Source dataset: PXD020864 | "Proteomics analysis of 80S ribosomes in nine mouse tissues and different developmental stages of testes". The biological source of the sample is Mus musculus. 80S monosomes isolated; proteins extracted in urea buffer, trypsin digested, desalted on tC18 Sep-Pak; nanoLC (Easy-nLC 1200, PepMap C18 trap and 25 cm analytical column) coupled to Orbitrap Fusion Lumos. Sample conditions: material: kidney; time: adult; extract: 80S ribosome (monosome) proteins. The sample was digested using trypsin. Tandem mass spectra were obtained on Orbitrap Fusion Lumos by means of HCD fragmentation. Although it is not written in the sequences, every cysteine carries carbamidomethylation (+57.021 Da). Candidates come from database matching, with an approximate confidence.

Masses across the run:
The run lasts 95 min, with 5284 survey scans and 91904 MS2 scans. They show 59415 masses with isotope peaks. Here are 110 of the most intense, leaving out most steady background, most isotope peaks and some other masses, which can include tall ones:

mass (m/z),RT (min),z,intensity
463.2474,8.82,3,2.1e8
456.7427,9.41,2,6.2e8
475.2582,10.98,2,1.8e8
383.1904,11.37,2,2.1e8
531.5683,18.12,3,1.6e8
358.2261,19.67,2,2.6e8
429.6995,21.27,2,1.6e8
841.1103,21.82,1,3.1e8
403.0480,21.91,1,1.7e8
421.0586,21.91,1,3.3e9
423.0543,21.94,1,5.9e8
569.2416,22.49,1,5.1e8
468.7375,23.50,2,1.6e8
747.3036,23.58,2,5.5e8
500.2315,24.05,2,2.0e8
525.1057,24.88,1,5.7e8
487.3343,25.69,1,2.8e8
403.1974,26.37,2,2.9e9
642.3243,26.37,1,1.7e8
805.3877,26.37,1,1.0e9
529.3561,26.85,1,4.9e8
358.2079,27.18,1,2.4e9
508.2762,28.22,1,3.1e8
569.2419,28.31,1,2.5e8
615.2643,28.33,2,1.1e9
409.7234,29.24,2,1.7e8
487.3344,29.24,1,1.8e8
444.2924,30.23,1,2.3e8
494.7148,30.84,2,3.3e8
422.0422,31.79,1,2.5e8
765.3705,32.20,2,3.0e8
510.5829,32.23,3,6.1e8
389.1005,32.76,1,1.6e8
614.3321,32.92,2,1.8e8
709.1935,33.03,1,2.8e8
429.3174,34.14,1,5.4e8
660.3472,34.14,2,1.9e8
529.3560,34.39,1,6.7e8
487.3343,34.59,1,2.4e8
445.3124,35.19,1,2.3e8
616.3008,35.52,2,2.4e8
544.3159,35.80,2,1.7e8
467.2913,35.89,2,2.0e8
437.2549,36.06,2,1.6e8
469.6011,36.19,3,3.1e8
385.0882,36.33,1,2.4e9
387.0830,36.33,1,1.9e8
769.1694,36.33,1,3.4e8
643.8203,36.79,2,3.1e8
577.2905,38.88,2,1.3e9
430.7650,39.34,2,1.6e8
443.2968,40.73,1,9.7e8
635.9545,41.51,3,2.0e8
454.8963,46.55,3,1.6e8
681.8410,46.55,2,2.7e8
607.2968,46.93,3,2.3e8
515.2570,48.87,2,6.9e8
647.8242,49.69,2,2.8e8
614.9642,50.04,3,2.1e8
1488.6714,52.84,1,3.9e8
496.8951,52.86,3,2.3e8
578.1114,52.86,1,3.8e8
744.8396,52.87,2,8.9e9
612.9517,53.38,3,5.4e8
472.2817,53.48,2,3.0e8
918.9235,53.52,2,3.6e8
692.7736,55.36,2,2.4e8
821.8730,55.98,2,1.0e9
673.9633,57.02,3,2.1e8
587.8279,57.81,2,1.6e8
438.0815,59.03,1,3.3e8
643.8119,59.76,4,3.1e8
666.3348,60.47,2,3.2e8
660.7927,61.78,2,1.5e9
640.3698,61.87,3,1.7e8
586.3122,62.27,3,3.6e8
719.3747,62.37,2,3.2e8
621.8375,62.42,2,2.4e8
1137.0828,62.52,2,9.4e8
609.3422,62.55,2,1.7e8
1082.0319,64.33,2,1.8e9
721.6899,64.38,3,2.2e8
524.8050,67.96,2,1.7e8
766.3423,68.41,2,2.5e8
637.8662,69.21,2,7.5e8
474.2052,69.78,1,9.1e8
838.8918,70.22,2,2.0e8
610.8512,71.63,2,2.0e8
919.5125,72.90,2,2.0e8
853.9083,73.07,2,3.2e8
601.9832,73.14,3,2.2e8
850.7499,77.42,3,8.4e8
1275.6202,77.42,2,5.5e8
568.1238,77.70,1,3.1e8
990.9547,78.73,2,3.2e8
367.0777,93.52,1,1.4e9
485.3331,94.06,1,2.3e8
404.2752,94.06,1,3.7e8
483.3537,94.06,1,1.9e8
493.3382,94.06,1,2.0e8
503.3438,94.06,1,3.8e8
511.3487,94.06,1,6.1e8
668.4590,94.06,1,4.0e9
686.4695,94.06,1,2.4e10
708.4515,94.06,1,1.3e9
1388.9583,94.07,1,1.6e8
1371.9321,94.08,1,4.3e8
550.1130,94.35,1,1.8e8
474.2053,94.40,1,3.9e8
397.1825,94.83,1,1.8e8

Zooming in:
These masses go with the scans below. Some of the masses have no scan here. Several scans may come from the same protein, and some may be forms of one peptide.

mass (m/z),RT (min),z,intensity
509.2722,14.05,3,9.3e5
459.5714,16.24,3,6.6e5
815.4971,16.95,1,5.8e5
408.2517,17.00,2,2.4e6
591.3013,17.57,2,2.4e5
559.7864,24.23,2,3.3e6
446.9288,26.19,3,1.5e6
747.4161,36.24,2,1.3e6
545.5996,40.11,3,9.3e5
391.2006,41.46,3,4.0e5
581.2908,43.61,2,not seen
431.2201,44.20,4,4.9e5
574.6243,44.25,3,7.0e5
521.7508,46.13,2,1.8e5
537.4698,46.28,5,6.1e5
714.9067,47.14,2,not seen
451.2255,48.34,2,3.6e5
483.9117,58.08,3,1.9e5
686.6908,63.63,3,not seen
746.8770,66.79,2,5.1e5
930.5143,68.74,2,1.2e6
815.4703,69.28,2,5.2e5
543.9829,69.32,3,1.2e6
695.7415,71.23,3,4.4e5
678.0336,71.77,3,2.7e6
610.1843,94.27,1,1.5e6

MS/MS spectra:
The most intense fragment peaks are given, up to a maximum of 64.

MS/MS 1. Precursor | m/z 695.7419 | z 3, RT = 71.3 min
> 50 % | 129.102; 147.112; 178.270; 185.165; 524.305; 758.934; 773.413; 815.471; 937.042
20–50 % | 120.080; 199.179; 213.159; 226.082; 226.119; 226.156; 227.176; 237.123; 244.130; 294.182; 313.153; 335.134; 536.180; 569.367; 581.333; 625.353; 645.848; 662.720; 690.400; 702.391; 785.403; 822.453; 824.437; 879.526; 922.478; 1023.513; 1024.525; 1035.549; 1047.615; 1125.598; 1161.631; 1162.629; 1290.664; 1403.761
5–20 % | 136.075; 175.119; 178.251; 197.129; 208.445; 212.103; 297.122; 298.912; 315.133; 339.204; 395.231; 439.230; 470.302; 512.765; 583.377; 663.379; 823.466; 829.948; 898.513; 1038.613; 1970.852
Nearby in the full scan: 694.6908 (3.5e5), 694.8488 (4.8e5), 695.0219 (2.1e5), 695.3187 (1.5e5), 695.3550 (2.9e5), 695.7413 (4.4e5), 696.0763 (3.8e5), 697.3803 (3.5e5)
Peak labels:
* 147.112 = y1 +K
* 294.182 = y2 +F
* 395.231 = y3 +T
* 822.453 = y6 +QWL
* 1047.615 = y8 +PK
* 524.305 = y8^2+
* 1161.631 = y9 +N
* 581.333 = y9^2+
* 1290.664 = y10 +E
* 645.848 = y10^2+
* 1403.761 = y11 +I
* 702.391 = y11^2+
* 758.934 = y12^2+ +L
* 815.471 = y13^2+ +I
* 879.526 = y14^2+ +K
* 937.042 = y15^2+ +D
* 662.720 = y16^3+ +L
* 213.159 = b2 +VL
* 569.367 = b5 +DKI
* 1038.613 = b9
* 129.102 = y1-H2O
* 185.165 = a2
* 199.179 = internal IL-CO
* 212.103 = internal NP
* 226.156 = internal PK
* 227.176 = internal IL
* 244.130 = internal DK
* 470.302 = internal LDKI
* 120.080 = imm. F
* 1162.629 = y9 isotope
Candidate peptides: {"VLDKILIENPKQWLTFK": "99%"}
Source protein: N-acetyltaurine hydrolase (Pter, Q60866)

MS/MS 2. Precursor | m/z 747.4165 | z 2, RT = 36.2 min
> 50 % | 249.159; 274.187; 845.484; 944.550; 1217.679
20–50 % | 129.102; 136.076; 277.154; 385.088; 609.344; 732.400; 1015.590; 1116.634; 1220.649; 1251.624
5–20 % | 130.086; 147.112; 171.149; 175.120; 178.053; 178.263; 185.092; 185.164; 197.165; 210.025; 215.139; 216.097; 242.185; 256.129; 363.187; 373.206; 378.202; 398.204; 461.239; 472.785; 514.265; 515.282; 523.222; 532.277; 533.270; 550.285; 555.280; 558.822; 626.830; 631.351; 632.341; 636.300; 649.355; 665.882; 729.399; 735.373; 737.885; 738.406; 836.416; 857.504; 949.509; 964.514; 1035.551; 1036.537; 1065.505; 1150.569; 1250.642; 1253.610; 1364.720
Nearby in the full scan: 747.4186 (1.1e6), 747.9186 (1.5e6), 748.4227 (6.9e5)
Peak labels:
* 175.120 = y1 +R
* 274.187 = y2 +V
* 631.351 = y5 +NKD
* 732.400 = y6 +T
* 845.484 = y7 +I
* 944.550 = y8 +V
* 472.785 = y8^2+
* 1015.590 = y9 +A
* 1116.634 = y10 +T
* 558.822 = y10^2+
* 1217.679 = y11 +T
* 609.344 = y11^2+
* 665.882 = y12^2+ +L
* 277.154 = b2 +YL
* 378.202 = b3 +T
* 550.285 = b5 +TA
* 649.355 = b6 +V
* 1220.649 = b11
* 461.239 = b4-H2O
* 532.277 = b5-H2O
* 249.159 = a2
* 738.406 = parent-H2O^2+
* 215.139 = internal LT
* 216.097 = internal TN
* 373.206 = internal TTAV
* 136.076 = imm. Y
Candidate peptides: {"YLTTAVITNKDVR": "99%"}
Source protein: Eukaryotic translation initiation factor 3 subunit E (Eif3e, P60229)

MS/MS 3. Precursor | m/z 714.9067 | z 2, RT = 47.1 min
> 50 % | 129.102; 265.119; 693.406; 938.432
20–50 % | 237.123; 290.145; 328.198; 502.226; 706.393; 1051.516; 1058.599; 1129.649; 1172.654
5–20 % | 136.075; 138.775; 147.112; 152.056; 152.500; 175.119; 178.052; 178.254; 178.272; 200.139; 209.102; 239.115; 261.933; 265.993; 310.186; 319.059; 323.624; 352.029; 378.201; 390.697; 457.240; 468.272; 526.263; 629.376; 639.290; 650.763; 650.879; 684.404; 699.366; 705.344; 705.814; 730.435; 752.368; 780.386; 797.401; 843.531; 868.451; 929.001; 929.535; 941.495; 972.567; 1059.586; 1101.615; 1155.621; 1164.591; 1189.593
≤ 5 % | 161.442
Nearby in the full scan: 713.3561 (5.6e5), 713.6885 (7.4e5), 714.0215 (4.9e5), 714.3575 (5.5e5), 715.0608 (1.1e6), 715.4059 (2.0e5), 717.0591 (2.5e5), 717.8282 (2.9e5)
Peak labels:
* 147.112 = y1 +K
* 843.531 = y7
* 972.567 = y8 +E
* 1101.615 = y9 +E
* 1172.654 = y10 +A
* 650.879 = y11^2+ +K
* 328.198 = b4
* 457.240 = b5 +E
* 699.366 = b7 +EI
* 941.495 = b9 +LE
* 129.102 = y1-H2O
* 1155.621 = y10-NH3
* 310.186 = b4-H2O
* 706.393 = parent-NH3^2+
Candidate peptides: {"GAKAEEILEK[+43.0058]GLK": "85%"}
Source protein: Large ribosomal subunit protein uL5 (Rpl11, Q9CXW4)

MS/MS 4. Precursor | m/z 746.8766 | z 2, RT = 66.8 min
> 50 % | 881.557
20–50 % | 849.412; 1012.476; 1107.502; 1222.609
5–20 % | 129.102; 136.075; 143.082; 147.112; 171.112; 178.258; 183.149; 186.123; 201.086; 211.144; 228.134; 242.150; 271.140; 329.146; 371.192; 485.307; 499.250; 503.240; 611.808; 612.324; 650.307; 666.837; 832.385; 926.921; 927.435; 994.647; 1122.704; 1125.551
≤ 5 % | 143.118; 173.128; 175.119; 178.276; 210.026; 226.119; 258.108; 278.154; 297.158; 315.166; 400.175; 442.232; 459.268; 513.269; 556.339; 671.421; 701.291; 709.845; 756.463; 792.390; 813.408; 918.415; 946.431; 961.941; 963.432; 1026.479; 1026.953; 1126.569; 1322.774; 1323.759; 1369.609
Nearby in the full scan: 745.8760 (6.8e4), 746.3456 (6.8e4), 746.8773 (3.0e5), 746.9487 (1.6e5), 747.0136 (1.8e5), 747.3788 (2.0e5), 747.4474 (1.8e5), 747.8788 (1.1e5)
Peak labels:
* 147.112 = y1 +K
* 278.154 = y2 +M
* 792.390 = y7
* 849.412 = y8 +G
* 1012.476 = y9 +Y
* 1125.551 = y10 +I
* 1222.609 = y11 +P
* 611.808 = y11^2+
* 143.082 = b1 +[+43.0058]-V
* 271.140 = b2 +Q
* 129.102 = y1-H2O
* 832.385 = y8-NH3
* 666.837 = y12-H2O^2+
* 136.075 = imm. Y
Candidate peptides: {"[+43.0058]-VQPIYGGTNEIMK": "90%"}
Source protein: Long-chain specific acyl-CoA dehydrogenase, mitochondrial (Acadl, P51174)

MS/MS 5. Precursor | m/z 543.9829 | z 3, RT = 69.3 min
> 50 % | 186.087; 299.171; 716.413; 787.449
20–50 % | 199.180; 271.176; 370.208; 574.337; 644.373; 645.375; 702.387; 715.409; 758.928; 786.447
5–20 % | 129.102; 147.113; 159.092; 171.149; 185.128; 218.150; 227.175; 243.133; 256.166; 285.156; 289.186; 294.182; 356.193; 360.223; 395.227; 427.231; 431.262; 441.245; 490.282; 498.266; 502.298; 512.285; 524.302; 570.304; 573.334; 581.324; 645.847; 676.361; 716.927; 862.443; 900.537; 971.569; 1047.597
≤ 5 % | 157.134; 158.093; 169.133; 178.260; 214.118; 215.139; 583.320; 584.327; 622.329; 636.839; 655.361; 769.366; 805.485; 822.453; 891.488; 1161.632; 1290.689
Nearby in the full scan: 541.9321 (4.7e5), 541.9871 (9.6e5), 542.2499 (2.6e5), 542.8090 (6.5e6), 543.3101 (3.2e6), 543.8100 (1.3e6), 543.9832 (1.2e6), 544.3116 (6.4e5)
Compared with scan 1, the neutral mass is about 455.28 Da lighter. Shared peaks include scan 1's y8, y8^2+, y9, y9^2+, y10, y10^2+, y11^2+ and y12^2+.
Peak labels:
* 147.113 = y1 +K
* 294.182 = y2 +F
* 395.227 = y3 +T
* 822.453 = y6 +QWL
* 1047.597 = y8 +PK
* 524.302 = y8^2+
* 1161.632 = y9 +N
* 581.324 = y9^2+
* 1290.689 = y10 +E
* 645.847 = y10^2+
* 702.387 = y11^2+ +I
* 758.928 = y12^2+ +L
* 227.175 = b2 +IL
* 129.102 = y1-H2O
* 636.839 = y10-H2O^2+
* 199.180 = a2
* 159.092 = imm. W
Candidate peptides: {"ILIENPKQWLTFK": "99%"}
Source protein: N-acetyltaurine hydrolase (Pter, Q60866)

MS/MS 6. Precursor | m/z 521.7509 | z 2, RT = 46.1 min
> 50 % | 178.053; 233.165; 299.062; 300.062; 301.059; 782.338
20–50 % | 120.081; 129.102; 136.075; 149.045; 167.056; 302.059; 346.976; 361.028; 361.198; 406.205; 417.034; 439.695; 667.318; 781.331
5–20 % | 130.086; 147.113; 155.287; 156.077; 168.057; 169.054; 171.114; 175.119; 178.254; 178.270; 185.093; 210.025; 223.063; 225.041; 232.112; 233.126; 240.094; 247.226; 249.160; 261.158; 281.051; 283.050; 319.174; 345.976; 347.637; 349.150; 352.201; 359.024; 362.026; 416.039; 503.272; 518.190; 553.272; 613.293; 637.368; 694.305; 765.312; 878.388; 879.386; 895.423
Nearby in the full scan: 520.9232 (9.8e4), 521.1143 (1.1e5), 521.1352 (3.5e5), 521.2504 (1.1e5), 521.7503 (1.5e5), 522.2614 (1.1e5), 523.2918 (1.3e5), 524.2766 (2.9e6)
Peak labels:
* 175.119 = y1 +R
* 319.174 = y3 +SG
* 406.205 = y4 +S
* 553.272 = y5 +F
* 667.318 = y6 +N
* 782.338 = y7 +D
* 895.423 = y8 +L
* 261.158 = b2 +FL
* 765.312 = y7-NH3
* 878.388 = y8-NH3
* 439.695 = y8-NH3^2+
* 233.165 = a2
* 349.150 = internal NFS
* 120.081 = imm. F
* 879.386 = y8-NH3 isotope
Candidate peptides: {"FLDNFSSGR": "99%"}
Source protein: Phosphopantothenate--cysteine ligase (Ppcs, Q8VDG5)

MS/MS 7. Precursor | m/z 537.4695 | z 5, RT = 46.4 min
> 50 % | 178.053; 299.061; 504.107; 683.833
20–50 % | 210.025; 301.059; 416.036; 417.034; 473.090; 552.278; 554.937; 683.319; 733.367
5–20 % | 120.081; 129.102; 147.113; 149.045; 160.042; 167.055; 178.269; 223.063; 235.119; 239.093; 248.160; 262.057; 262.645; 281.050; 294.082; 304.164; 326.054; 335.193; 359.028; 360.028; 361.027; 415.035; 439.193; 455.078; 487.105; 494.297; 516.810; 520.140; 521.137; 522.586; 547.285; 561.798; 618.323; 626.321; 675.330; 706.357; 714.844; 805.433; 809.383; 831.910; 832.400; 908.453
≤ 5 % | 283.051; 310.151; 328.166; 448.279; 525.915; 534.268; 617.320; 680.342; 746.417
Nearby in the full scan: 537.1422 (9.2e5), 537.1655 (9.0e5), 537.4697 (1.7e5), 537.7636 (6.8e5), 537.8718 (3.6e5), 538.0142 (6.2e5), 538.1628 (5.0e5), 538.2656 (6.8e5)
Peak labels:
* 547.285 = y5
* 618.323 = y6 +A
* 746.417 = y7 +K
* 714.844 = y12^2+
* 522.586 = y13^3+ +H
* 831.910 = y14^2+ +P
* 554.937 = y14^3+
* 680.342 = b5
* 809.383 = b6 +E
* 908.453 = b7 +V
* 534.268 = b4-NH3
* 120.081 = imm. F
Candidate peptides: {"KFFQEEVIPHHTEWEKAGEVSR": "90%"}
Source protein: Long-chain specific acyl-CoA dehydrogenase, mitochondrial (Acadl, P51174)

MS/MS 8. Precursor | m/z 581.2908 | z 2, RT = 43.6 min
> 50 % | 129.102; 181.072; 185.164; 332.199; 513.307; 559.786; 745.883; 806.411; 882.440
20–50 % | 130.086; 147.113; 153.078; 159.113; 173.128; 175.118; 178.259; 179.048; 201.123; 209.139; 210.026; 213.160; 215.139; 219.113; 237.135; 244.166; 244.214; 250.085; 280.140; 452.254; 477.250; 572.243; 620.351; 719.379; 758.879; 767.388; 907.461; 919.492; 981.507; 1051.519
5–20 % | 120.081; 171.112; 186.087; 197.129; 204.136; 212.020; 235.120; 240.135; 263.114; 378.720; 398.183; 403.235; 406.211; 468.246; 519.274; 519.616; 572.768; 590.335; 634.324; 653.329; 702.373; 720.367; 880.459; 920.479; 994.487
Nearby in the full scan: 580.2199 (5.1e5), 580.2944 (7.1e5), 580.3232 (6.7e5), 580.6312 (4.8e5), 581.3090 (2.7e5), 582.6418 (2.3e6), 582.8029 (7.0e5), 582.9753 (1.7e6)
Peak labels:
* 147.113 = y1 +K
* 406.211 = y3 +CV
* 477.250 = y4 +A
* 590.335 = y5 +I
* 719.379 = y6 +E
* 882.440 = y7 +Y
* 981.507 = y8 +V
* 181.072 = b1 +[+43.0058]-H
* 280.140 = b2 +V
* 572.243 = b4 +YE
* 129.102 = y1-H2O
* 130.086 = y1-NH3
* 153.078 = a1
Candidate peptides: {"[+43.0058]-HVYEIACVK": "90%"}
Source protein: Large ribosomal subunit protein uL11m (Mrpl11, Q9CQF0)

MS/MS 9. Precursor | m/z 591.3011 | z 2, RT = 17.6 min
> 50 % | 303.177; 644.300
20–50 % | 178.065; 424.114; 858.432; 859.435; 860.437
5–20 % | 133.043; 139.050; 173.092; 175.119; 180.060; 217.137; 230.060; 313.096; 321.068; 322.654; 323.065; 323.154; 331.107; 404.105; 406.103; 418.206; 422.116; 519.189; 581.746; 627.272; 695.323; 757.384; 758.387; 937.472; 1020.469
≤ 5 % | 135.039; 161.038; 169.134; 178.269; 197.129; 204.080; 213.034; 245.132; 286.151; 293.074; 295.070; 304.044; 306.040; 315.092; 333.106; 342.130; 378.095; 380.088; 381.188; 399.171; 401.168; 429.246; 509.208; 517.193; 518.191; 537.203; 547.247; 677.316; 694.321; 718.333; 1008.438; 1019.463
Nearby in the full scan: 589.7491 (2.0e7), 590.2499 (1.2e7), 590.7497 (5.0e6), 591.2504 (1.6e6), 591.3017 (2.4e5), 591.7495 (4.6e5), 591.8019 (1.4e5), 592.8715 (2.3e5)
Peak labels:
* 429.246 = y4
* 937.472 = y8
* 245.132 = b2 +IM
* 217.137 = a2
Candidate peptides: {"IMLEEHPQGK": "60%"}
Source protein: Intercellular adhesion molecule 2 (Icam2, P35330), if the peptide is right
Looks chimeric with: CCTLPEDQR, 2+, precursor 589.75. Ions: y1 175.119, y2 303.177, b2 321.068, y3 418.206, b3 422.116, y4 547.247, y5 644.300, y6 757.384, y7 858.432

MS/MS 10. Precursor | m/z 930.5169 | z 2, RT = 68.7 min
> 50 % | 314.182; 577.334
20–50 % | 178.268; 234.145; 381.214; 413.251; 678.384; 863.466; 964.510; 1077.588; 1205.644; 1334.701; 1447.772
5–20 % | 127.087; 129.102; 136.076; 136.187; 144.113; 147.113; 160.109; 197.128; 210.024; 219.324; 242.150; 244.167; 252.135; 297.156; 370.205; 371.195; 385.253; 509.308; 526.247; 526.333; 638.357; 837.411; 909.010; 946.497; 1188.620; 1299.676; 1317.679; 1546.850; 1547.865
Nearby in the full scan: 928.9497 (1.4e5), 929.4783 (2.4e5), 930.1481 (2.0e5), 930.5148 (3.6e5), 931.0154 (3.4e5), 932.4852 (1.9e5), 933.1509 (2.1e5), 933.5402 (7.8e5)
Peak labels:
* 147.113 = y1 +K
* 234.145 = y2 +S
* 381.214 = y3 +F
* 577.334 = y5 +PV
* 678.384 = y6 +T
* 863.466 = y8 +GQ
* 964.510 = y9 +T
* 1077.588 = y10 +L
* 1205.644 = y11 +Q
* 1334.701 = y12 +E
* 1447.772 = y13 +L
* 1546.850 = y14 +V
* 314.182 = b3 +AAK[+43.0058]
* 413.251 = b4 +V
* 526.333 = b5 +L
* 129.102 = y1-H2O
* 946.497 = y9-H2O
* 1188.620 = y11-NH3
* 1317.679 = y12-NH3
* 297.156 = b3-NH3
* 509.308 = b5-NH3
* 638.357 = b6-NH3
* 385.253 = a4
* 197.128 = internal PV
* 242.150 = internal QL
* 371.195 = internal LEQ
* 1547.865 = y14 isotope
Candidate peptides: {"AAK[+43.0058]VLEQLTGQTPVFSK": "80%", "[+43.0058]-AAKVLEQLTGQTPVFSK": "10%"}
Positional isomers that this scan does not fully resolve.
Source protein: Large ribosomal subunit protein uL5 (Rpl11, Q9CXW4)

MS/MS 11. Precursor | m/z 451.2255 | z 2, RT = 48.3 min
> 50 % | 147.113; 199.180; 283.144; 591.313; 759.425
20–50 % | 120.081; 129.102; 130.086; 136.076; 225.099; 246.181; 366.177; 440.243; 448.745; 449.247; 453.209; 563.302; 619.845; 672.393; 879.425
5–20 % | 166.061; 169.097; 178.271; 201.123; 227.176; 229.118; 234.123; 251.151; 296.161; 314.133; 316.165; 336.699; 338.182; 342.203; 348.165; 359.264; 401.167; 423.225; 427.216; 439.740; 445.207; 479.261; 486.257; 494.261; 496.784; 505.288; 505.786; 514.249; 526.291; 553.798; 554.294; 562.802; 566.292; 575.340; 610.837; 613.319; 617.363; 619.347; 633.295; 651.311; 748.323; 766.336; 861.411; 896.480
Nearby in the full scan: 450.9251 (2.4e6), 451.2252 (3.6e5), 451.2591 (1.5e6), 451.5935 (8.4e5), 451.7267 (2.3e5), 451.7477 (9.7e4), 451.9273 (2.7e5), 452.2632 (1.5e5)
Peak labels:
* 147.113 = y1 +K
* 423.225 = y3 +FE
* 494.261 = y4 +A
* 591.313 = y5 +P
* 296.161 = y5^2+
* 129.102 = y1-H2O
* 130.086 = y1-NH3
* 283.144 = a2
* 316.165 = internal FPA
* 445.207 = internal PAFE
* 120.081 = imm. F
* 136.076 = imm. Y
Candidate peptides: {"YFPAFEK": "95%"}
Source protein: Glutathione S-transferase A3 (Gsta3, P30115)

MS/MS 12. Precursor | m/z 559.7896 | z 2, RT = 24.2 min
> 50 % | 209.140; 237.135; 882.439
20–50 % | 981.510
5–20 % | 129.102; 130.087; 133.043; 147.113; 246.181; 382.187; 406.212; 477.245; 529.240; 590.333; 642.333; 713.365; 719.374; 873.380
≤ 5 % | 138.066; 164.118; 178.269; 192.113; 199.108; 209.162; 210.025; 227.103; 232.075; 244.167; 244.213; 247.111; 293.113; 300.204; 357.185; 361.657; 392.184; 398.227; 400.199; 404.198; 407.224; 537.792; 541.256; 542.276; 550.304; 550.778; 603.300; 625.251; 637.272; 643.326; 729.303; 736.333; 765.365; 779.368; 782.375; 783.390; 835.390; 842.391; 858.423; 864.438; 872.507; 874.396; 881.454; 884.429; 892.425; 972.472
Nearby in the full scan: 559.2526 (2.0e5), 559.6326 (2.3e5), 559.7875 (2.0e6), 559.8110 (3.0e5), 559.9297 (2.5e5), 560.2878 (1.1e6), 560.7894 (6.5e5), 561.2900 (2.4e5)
Compared with scan 8, this peptide measures about 43.00 Da lighter. The peaks in common include scan 8's y1, y3, y4, y5, y6, y7 and y8. Moved by the same mass: scan 8's b2 to 237.135, b4 to 529.240.
Peak labels:
* 147.113 = y1 +K
* 246.181 = y2 +V
* 406.212 = y3 +C
* 477.245 = y4 +A
* 590.333 = y5 +I
* 719.374 = y6 +E
* 882.439 = y7 +Y
* 981.510 = y8 +V
* 237.135 = b2 +HV
* 400.199 = b3 +Y
* 529.240 = b4 +E
* 642.333 = b5 +I
* 713.365 = b6 +A
* 357.185 = b6^2+
* 873.380 = b7 +C
* 972.472 = b8 +V
* 129.102 = y1-H2O
* 130.087 = y1-NH3
* 864.438 = y7-H2O
* 382.187 = b3-H2O
* 209.140 = a2
* 550.778 = parent-H2O^2+
* 232.075 = internal AC
* 293.113 = internal YE
* 392.184 = internal VYE
* 133.043 = imm. C(cam)
Candidate peptides: {"HVYEIACVK": "90%"}
Source protein: Large ribosomal subunit protein uL11m (Mrpl11, Q9CQF0)

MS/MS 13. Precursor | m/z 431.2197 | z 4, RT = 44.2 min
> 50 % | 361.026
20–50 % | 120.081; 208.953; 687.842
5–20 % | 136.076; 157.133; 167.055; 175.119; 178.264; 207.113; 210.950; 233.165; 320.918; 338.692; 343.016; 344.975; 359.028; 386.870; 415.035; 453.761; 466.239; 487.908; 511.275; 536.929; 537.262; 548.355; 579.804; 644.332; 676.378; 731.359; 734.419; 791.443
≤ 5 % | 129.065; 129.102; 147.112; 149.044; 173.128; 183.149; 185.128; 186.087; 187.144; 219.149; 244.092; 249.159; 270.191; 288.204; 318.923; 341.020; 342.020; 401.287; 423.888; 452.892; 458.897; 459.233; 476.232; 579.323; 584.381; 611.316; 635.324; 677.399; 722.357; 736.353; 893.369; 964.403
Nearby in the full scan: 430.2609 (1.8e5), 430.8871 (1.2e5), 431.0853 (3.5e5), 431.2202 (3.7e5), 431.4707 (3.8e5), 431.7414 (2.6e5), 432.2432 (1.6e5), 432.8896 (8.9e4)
Peak labels:
* 175.119 = y1 +R
* 453.761 = y7^2+
* 511.275 = y8^2+ +D
* 579.804 = y9^2+ +H
* 386.870 = y9^3+
* 644.332 = y10^2+ +E
* 687.842 = y11^2+ +S
* 458.897 = y11^3+
* 731.359 = y12^2+ +S
* 487.908 = y12^3+
* 536.929 = y13^3+ +F
* 635.324 = y10-H2O^2+
* 722.357 = y12-H2O^2+
* 233.165 = a2
* 120.081 = imm. F
* 459.233 = y11^3+ isotope
* 537.262 = y13^3+ isotope
Candidate peptides: {"IFSSEHDIFRESVR": "99%"}
Source protein: Long-chain specific acyl-CoA dehydrogenase, mitochondrial (Acadl, P51174)

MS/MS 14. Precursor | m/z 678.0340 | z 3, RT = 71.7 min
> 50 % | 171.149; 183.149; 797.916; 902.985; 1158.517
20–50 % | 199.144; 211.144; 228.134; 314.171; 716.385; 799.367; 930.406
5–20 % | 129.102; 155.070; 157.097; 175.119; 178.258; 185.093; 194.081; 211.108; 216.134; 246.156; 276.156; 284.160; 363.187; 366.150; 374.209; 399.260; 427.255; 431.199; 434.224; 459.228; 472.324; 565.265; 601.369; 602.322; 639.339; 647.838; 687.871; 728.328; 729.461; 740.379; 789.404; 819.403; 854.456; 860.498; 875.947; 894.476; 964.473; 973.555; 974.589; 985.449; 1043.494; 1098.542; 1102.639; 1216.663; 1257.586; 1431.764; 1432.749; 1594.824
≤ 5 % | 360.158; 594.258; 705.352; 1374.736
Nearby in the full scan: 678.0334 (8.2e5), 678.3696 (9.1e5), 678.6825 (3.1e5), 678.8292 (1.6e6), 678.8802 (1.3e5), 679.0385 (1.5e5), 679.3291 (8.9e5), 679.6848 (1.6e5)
Peak labels:
* 175.119 = y1 +R
* 246.156 = y2 +A
* 472.324 = y4 +LI
* 601.369 = y5 +E
* 729.461 = y6 +K
* 860.498 = y7 +M
* 1102.639 = y9 +EI
* 1216.663 = y10 +N
* 1374.736 = y12 +GT
* 687.871 = y12^2+
* 1431.764 = y13 +G
* 716.385 = y13^2+
* 1594.824 = y14 +Y
* 797.916 = y14^2+
* 854.456 = y15^2+ +I
* 902.985 = y16^2+ +P
* 602.322 = y16^3+
* 228.134 = b2 +VQ
* 789.404 = y14-NH3^2+
* 894.476 = y16-NH3^2+
* 211.108 = b2-NH3
* 374.209 = internal PIY
Candidate peptides: {"VQPIYGGTNEIMKELIAR": "99%"}
Source protein: Long-chain specific acyl-CoA dehydrogenase, mitochondrial (Acadl, P51174)
Looks chimeric with: VVDLMAYMASKE, 2+, precursor 678.83. Ions: b2 199.144, y2 276.156, b3 314.171, y3 363.187, b4 427.255, y4 434.224, y5 565.265, y6 728.328, y7 799.367, y8 930.406, y9 1043.494, y10 1158.517, y11 1257.586

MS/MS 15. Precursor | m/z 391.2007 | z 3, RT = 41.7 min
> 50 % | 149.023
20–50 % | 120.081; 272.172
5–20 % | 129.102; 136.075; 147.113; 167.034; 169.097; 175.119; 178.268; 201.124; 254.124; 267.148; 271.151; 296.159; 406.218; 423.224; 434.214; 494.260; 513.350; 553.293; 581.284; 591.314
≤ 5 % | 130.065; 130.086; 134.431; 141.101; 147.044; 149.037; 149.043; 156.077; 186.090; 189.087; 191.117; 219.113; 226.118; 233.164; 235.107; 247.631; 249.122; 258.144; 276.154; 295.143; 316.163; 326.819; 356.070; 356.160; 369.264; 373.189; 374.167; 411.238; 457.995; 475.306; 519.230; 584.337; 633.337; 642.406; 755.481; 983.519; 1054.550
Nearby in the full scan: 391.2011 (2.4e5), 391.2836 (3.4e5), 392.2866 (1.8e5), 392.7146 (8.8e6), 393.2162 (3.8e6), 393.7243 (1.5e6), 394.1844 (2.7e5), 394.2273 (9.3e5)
Against scan 11, the neutral mass is about 270.14 Da heavier. The peaks in common include that scan's y1, y3, y4, y5 and y5^2+.
Peak labels:
* 147.113 = y1 +K
* 276.154 = y2 +E
* 423.224 = y3 +F
* 494.260 = y4 +A
* 247.631 = y4^2+
* 591.314 = y5 +P
* 296.159 = y5^2+
* 271.151 = b2 +NR
* 434.214 = b3 +Y
* 581.284 = b4 +F
* 129.102 = y1-H2O
* 130.086 = y1-NH3
* 258.144 = y2-H2O
* 254.124 = b2-NH3
* 406.218 = a3
* 316.163 = internal FPA
* 120.081 = imm. F
* 136.075 = imm. Y
Candidate peptides: {"NRYFPAFEK": "99%"}
Source protein: Glutathione S-transferase A3 (Gsta3, P30115)

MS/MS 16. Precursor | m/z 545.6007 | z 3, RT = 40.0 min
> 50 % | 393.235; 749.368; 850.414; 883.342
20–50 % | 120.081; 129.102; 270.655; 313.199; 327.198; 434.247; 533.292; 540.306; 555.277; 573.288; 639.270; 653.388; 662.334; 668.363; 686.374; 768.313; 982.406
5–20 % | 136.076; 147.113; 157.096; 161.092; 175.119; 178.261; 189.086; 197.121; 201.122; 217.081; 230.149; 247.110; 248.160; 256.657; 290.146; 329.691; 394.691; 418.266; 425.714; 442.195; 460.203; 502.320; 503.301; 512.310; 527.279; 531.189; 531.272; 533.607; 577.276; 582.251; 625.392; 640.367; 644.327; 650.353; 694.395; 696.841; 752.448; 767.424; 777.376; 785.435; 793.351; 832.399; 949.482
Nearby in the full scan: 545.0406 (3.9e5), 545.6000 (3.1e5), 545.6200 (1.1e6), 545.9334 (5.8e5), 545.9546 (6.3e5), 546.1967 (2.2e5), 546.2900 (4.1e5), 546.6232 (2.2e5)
Peak labels:
* 175.119 = y1 +R
* 290.146 = y2 +D
* 582.251 = y4 +YE
* 639.270 = y5 +G
* 768.313 = y6 +E
* 883.342 = y7 +D
* 982.406 = y8 +V
* 393.235 = b3 +RVH
* 197.121 = b3^2+
* 540.306 = b4 +F
* 270.655 = b4^2+
* 653.388 = b5 +L
* 327.198 = b5^2+
* 752.448 = b6 +V
* 434.247 = b7^2+ +D
* 527.279 = b9^2+ +EG
* 120.081 = b2-NH3^2+
* 512.310 = a4
* 625.392 = a5
* 136.076 = imm. Y
Candidate peptides: {"RVHFLVDEGYEDR": "99%"}
Source protein: N-acetyltaurine hydrolase (Pter, Q60866)
Looks chimeric with: ESKDILVTSEDGITK, 3+, precursor 545.62. Ions: y1 147.113, b2 217.081, y2 248.160, y4 418.266, b4 460.203, y5 533.292, b5 573.288, y6 662.334, b6 686.374, y7 749.368, b7 785.435, y8 850.414, y9 949.482

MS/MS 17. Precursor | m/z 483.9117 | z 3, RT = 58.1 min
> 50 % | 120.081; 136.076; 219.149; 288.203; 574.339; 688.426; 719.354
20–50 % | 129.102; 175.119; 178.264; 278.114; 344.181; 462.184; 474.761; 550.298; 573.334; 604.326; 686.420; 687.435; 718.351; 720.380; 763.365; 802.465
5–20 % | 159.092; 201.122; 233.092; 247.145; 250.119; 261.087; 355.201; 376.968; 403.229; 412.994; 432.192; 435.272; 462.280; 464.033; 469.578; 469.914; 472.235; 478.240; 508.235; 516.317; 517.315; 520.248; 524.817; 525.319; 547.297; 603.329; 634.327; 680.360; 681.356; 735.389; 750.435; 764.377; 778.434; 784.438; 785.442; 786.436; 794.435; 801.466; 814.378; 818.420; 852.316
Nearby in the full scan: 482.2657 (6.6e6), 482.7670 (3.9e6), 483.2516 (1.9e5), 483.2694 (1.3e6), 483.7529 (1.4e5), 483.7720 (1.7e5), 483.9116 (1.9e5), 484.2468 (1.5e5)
Peak labels:
* 175.119 = y1 +R
* 435.272 = y3 +IF
* 550.298 = y4 +D
* 344.181 = y5^2+ +H
* 547.297 = b4
* 634.327 = b5 +S
* 763.365 = b6 +E
* 508.235 = b8^2+ +HD
* 478.240 = parent-NH3^3+
* 120.081 = imm. F
Candidate peptides: {"[+43.0058]-RIFSSEHDIFR": "50%"}
Source protein: Long-chain specific acyl-CoA dehydrogenase, mitochondrial (Acadl, P51174), if the peptide is right

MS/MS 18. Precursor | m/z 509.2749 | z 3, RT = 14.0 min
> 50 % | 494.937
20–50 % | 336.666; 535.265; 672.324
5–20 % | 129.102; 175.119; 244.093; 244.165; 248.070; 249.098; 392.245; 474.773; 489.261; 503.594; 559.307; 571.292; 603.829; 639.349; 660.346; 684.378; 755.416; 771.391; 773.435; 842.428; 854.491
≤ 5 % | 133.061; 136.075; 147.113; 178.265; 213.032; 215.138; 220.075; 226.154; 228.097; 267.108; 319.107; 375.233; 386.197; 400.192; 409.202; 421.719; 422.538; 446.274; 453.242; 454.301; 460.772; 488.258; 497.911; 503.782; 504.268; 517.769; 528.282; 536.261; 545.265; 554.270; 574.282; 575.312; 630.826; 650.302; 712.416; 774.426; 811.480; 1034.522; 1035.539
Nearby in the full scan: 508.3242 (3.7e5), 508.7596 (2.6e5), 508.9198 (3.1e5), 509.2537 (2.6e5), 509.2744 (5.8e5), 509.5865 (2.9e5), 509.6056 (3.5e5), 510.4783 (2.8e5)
Peak labels:
* 175.119 = y1 +R
* 375.233 = y3 +TV
* 535.265 = y4 +C
* 672.324 = y5 +H
* 336.666 = y5^2+
* 771.391 = y6 +V
* 386.197 = y6^2+
* 842.428 = y7 +A
* 421.719 = y7^2+
* 400.192 = b3 +RNE
* 571.292 = b4 +K[+43.0058]
* 684.378 = b5 +I
* 755.416 = b6 +A
* 854.491 = b7 +V
* 554.270 = b4-NH3
* 503.594 = parent-NH3^3+
Candidate peptides: {"RNEK[+43.0058]IAVHCTVR": "80%", "[+43.0058]-RNEKIAVHCTVR": "10%"}
Positional isomers that this scan does not fully resolve.
Source protein: Large ribosomal subunit protein uL5 (Rpl11, Q9CXW4)

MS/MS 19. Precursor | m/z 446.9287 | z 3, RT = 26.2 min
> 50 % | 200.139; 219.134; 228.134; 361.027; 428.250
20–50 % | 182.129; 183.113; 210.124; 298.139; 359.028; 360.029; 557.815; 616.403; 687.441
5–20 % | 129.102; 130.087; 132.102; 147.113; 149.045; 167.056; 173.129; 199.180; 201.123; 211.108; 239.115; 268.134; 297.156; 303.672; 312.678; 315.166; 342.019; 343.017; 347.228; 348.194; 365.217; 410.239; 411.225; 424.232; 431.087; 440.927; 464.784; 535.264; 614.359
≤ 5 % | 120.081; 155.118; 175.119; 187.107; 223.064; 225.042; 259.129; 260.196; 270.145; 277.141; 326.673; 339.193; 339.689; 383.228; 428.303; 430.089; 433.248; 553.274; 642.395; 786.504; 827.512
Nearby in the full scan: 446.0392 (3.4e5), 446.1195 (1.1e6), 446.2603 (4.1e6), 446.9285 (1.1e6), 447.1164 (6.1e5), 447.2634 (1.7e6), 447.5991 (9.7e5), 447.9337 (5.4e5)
Peak labels:
* 147.113 = y1 +K
* 260.196 = y2 +L
* 347.228 = y3 +S
* 616.403 = y6 +GLV
* 687.441 = y7 +A
* 786.504 = y8 +V
* 239.115 = b2 +HT
* 424.232 = b4 +GK
* 553.274 = b5 +E
* 277.141 = b5^2+
* 326.673 = b6^2+ +V
* 129.102 = y1-H2O
* 130.087 = y1-NH3
* 535.264 = b5-H2O
* 268.134 = b5-H2O^2+
* 440.927 = parent-H2O^3+
Candidate peptides: {"HTGKEVAGLVSLK": "90%"}
Source protein: Large ribosomal subunit protein uL11m (Mrpl11, Q9CQF0)

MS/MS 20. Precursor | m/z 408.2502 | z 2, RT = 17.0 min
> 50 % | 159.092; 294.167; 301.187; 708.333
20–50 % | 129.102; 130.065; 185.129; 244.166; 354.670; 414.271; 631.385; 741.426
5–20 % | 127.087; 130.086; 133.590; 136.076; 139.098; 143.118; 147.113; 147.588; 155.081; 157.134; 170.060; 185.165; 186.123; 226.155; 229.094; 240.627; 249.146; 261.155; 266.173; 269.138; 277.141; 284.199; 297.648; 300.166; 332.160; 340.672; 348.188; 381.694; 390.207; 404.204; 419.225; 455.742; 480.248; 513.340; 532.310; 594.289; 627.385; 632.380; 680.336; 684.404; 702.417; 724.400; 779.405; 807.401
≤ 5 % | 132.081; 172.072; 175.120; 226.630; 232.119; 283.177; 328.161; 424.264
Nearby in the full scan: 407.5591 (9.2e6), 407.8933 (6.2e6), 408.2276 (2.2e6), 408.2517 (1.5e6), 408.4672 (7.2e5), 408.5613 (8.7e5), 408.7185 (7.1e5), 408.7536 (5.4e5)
Peak labels:
* 147.113 = y1 +K
* 261.155 = y2 +N
* 348.188 = y3 +S
* 419.225 = y4 +A
* 532.310 = y5 +I
* 631.385 = y6 +V
* 702.417 = y7 +A
* 185.129 = b2 +LA
* 284.199 = b3 +V
* 129.102 = y1-H2O
* 130.086 = y1-NH3
* 684.404 = y7-H2O
* 157.134 = a2
Candidate peptides: {"LAVIASNK": "90%"}
Source protein: Large ribosomal subunit protein uL13m (Mrpl13, Q9D1P0)
Looks chimeric with: RHWGGNVLGPK, 3+, precursor 407.56. Ions: y2 244.166, b2 294.167, y3 301.187, y4 414.271, b3 480.248, y5 513.340, b5 594.289, y6 627.385, b6 708.333, y8 741.426, b7 807.401

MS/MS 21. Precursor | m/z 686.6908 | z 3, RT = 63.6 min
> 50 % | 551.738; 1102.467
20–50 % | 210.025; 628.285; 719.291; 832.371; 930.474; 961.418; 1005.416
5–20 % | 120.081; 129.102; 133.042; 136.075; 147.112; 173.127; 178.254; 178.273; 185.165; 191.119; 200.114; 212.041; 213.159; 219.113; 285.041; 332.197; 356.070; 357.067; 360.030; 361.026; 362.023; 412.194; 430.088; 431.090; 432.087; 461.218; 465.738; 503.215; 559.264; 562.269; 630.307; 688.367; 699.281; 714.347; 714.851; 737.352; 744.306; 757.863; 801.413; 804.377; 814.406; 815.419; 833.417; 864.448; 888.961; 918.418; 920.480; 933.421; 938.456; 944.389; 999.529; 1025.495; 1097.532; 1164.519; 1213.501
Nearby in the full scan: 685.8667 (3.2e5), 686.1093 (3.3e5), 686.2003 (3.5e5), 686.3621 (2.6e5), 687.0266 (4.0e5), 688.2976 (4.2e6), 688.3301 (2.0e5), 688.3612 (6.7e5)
Peak labels:
* 801.413 = y7
* 938.456 = y8 +H
* 1025.495 = y9 +S
* 630.307 = y11^2+ +YA
* 714.347 = y13^2+ +PA
* 757.863 = y14^2+ +S
* 814.406 = y15^2+ +L
* 920.480 = y17^2+ +IV
* 219.113 = b2 +AF
* 332.197 = b3 +I
* 461.218 = y8-NH3^2+
* 191.119 = a2
* 120.081 = imm. F
* 136.075 = imm. Y
* 714.851 = y13^2+ isotope
Candidate peptides: {"AFIVLSPAYASHDPEALTR": "90%"}
Source protein: Acyl-coenzyme A synthetase ACSM5, mitochondrial (Acsm5, Q8BGA8)

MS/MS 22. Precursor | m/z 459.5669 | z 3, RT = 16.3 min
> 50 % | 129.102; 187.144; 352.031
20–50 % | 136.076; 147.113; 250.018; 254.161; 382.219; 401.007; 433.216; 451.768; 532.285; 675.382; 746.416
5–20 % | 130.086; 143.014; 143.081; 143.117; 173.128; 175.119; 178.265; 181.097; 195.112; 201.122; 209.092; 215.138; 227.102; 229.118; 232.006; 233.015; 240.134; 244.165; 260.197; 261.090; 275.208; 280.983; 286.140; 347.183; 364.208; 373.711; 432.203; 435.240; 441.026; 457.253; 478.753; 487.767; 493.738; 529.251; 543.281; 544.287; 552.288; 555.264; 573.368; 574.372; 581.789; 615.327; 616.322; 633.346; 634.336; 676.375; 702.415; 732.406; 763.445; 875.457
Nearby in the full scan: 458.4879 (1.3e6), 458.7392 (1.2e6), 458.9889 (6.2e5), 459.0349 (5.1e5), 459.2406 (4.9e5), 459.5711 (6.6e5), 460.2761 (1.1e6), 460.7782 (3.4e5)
Peak labels:
* 175.119 = y1 +R
* 675.382 = y6
* 746.416 = y7 +A
* 373.711 = y7^2+
* 875.457 = y8 +E
* 487.767 = y9^2+ +V
* 552.288 = y10^2+ +E
* 143.081 = b2 +AA
* 543.281 = y10-H2O^2+
Candidate peptides: {"AAMEVEAPSKSTR": "90%"}
Source protein: Uncharacterized protein C11orf98 homolog (Q9D937)

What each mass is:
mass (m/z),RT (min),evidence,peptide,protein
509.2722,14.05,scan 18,RNEK[+43.0058]IAVHCTVR (site uncertain),Rpl11
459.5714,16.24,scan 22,AAMEVEAPSKSTR,Uncharacterized protein C11orf98 homolog (Q9D937)
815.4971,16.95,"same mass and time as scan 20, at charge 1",LAVIASNK,Mrpl13
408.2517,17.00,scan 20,LAVIASNK,Mrpl13
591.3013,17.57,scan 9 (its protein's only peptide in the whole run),IMLEEHPQGK (uncertain),"Icam2, if the peptide is right (rests on one peptide)"
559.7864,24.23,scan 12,HVYEIACVK,Mrpl11
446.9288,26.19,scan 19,HTGKEVAGLVSLK,Mrpl11
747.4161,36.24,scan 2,YLTTAVITNKDVR,Eif3e
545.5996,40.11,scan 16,RVHFLVDEGYEDR,Pter
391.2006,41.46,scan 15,NRYFPAFEK,Gsta3
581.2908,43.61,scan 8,[+43.0058]-HVYEIACVK,Mrpl11
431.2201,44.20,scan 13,IFSSEHDIFRESVR,Acadl
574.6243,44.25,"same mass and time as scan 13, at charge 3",IFSSEHDIFRESVR,Acadl
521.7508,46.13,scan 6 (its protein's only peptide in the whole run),FLDNFSSGR,Ppcs (rests on one peptide)
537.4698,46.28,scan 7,KFFQEEVIPHHTEWEKAGEVSR,Acadl
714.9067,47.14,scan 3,GAKAEEILEK[+43.0058]GLK,Rpl11
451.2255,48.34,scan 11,YFPAFEK,Gsta3
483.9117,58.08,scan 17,[+43.0058]-RIFSSEHDIFR (uncertain),"Acadl, if the peptide is right"
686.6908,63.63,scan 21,AFIVLSPAYASHDPEALTR,Acsm5
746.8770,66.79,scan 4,[+43.0058]-VQPIYGGTNEIMK,Acadl
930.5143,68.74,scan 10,AAK[+43.0058]VLEQLTGQTPVFSK (site uncertain),Rpl11
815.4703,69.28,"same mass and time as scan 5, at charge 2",ILIENPKQWLTFK,Pter
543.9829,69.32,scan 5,ILIENPKQWLTFK,Pter
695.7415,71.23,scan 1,VLDKILIENPKQWLTFK,Pter
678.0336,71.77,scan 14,VQPIYGGTNEIMKELIAR,Acadl
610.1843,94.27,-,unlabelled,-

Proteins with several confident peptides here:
- Scans 1, 5 and 16: 3 peptides of N-acetyltaurine hydrolase (Pter, Q60866). These scans cover residues 280-292 and 333-349 of its 349 residues.
- Scans 3, 10 and 18: 3 peptides of Large ribosomal subunit protein uL5 (Rpl11, Q9CXW4). These scans cover residues 36-52 and 64-88 of its 178 residues.
- Scans 4, 7, 13 and 14: 4 peptides of Long-chain specific acyl-CoA dehydrogenase, mitochondrial (Acadl, P51174). These scans cover residues 52-87 and 407-424 of its 430 residues. Scan 17 may belong here too.
- Scans 8, 12 and 19: 2 peptides of Large ribosomal subunit protein uL11m (Mrpl11, Q9CQF0). These scans cover residues 103-124 of its 192 residues.
- Scans 11 and 15: 2 peptides of Glutathione S-transferase A3 (Gsta3, P30115). These scans cover residues 130-138 of its 221 residues.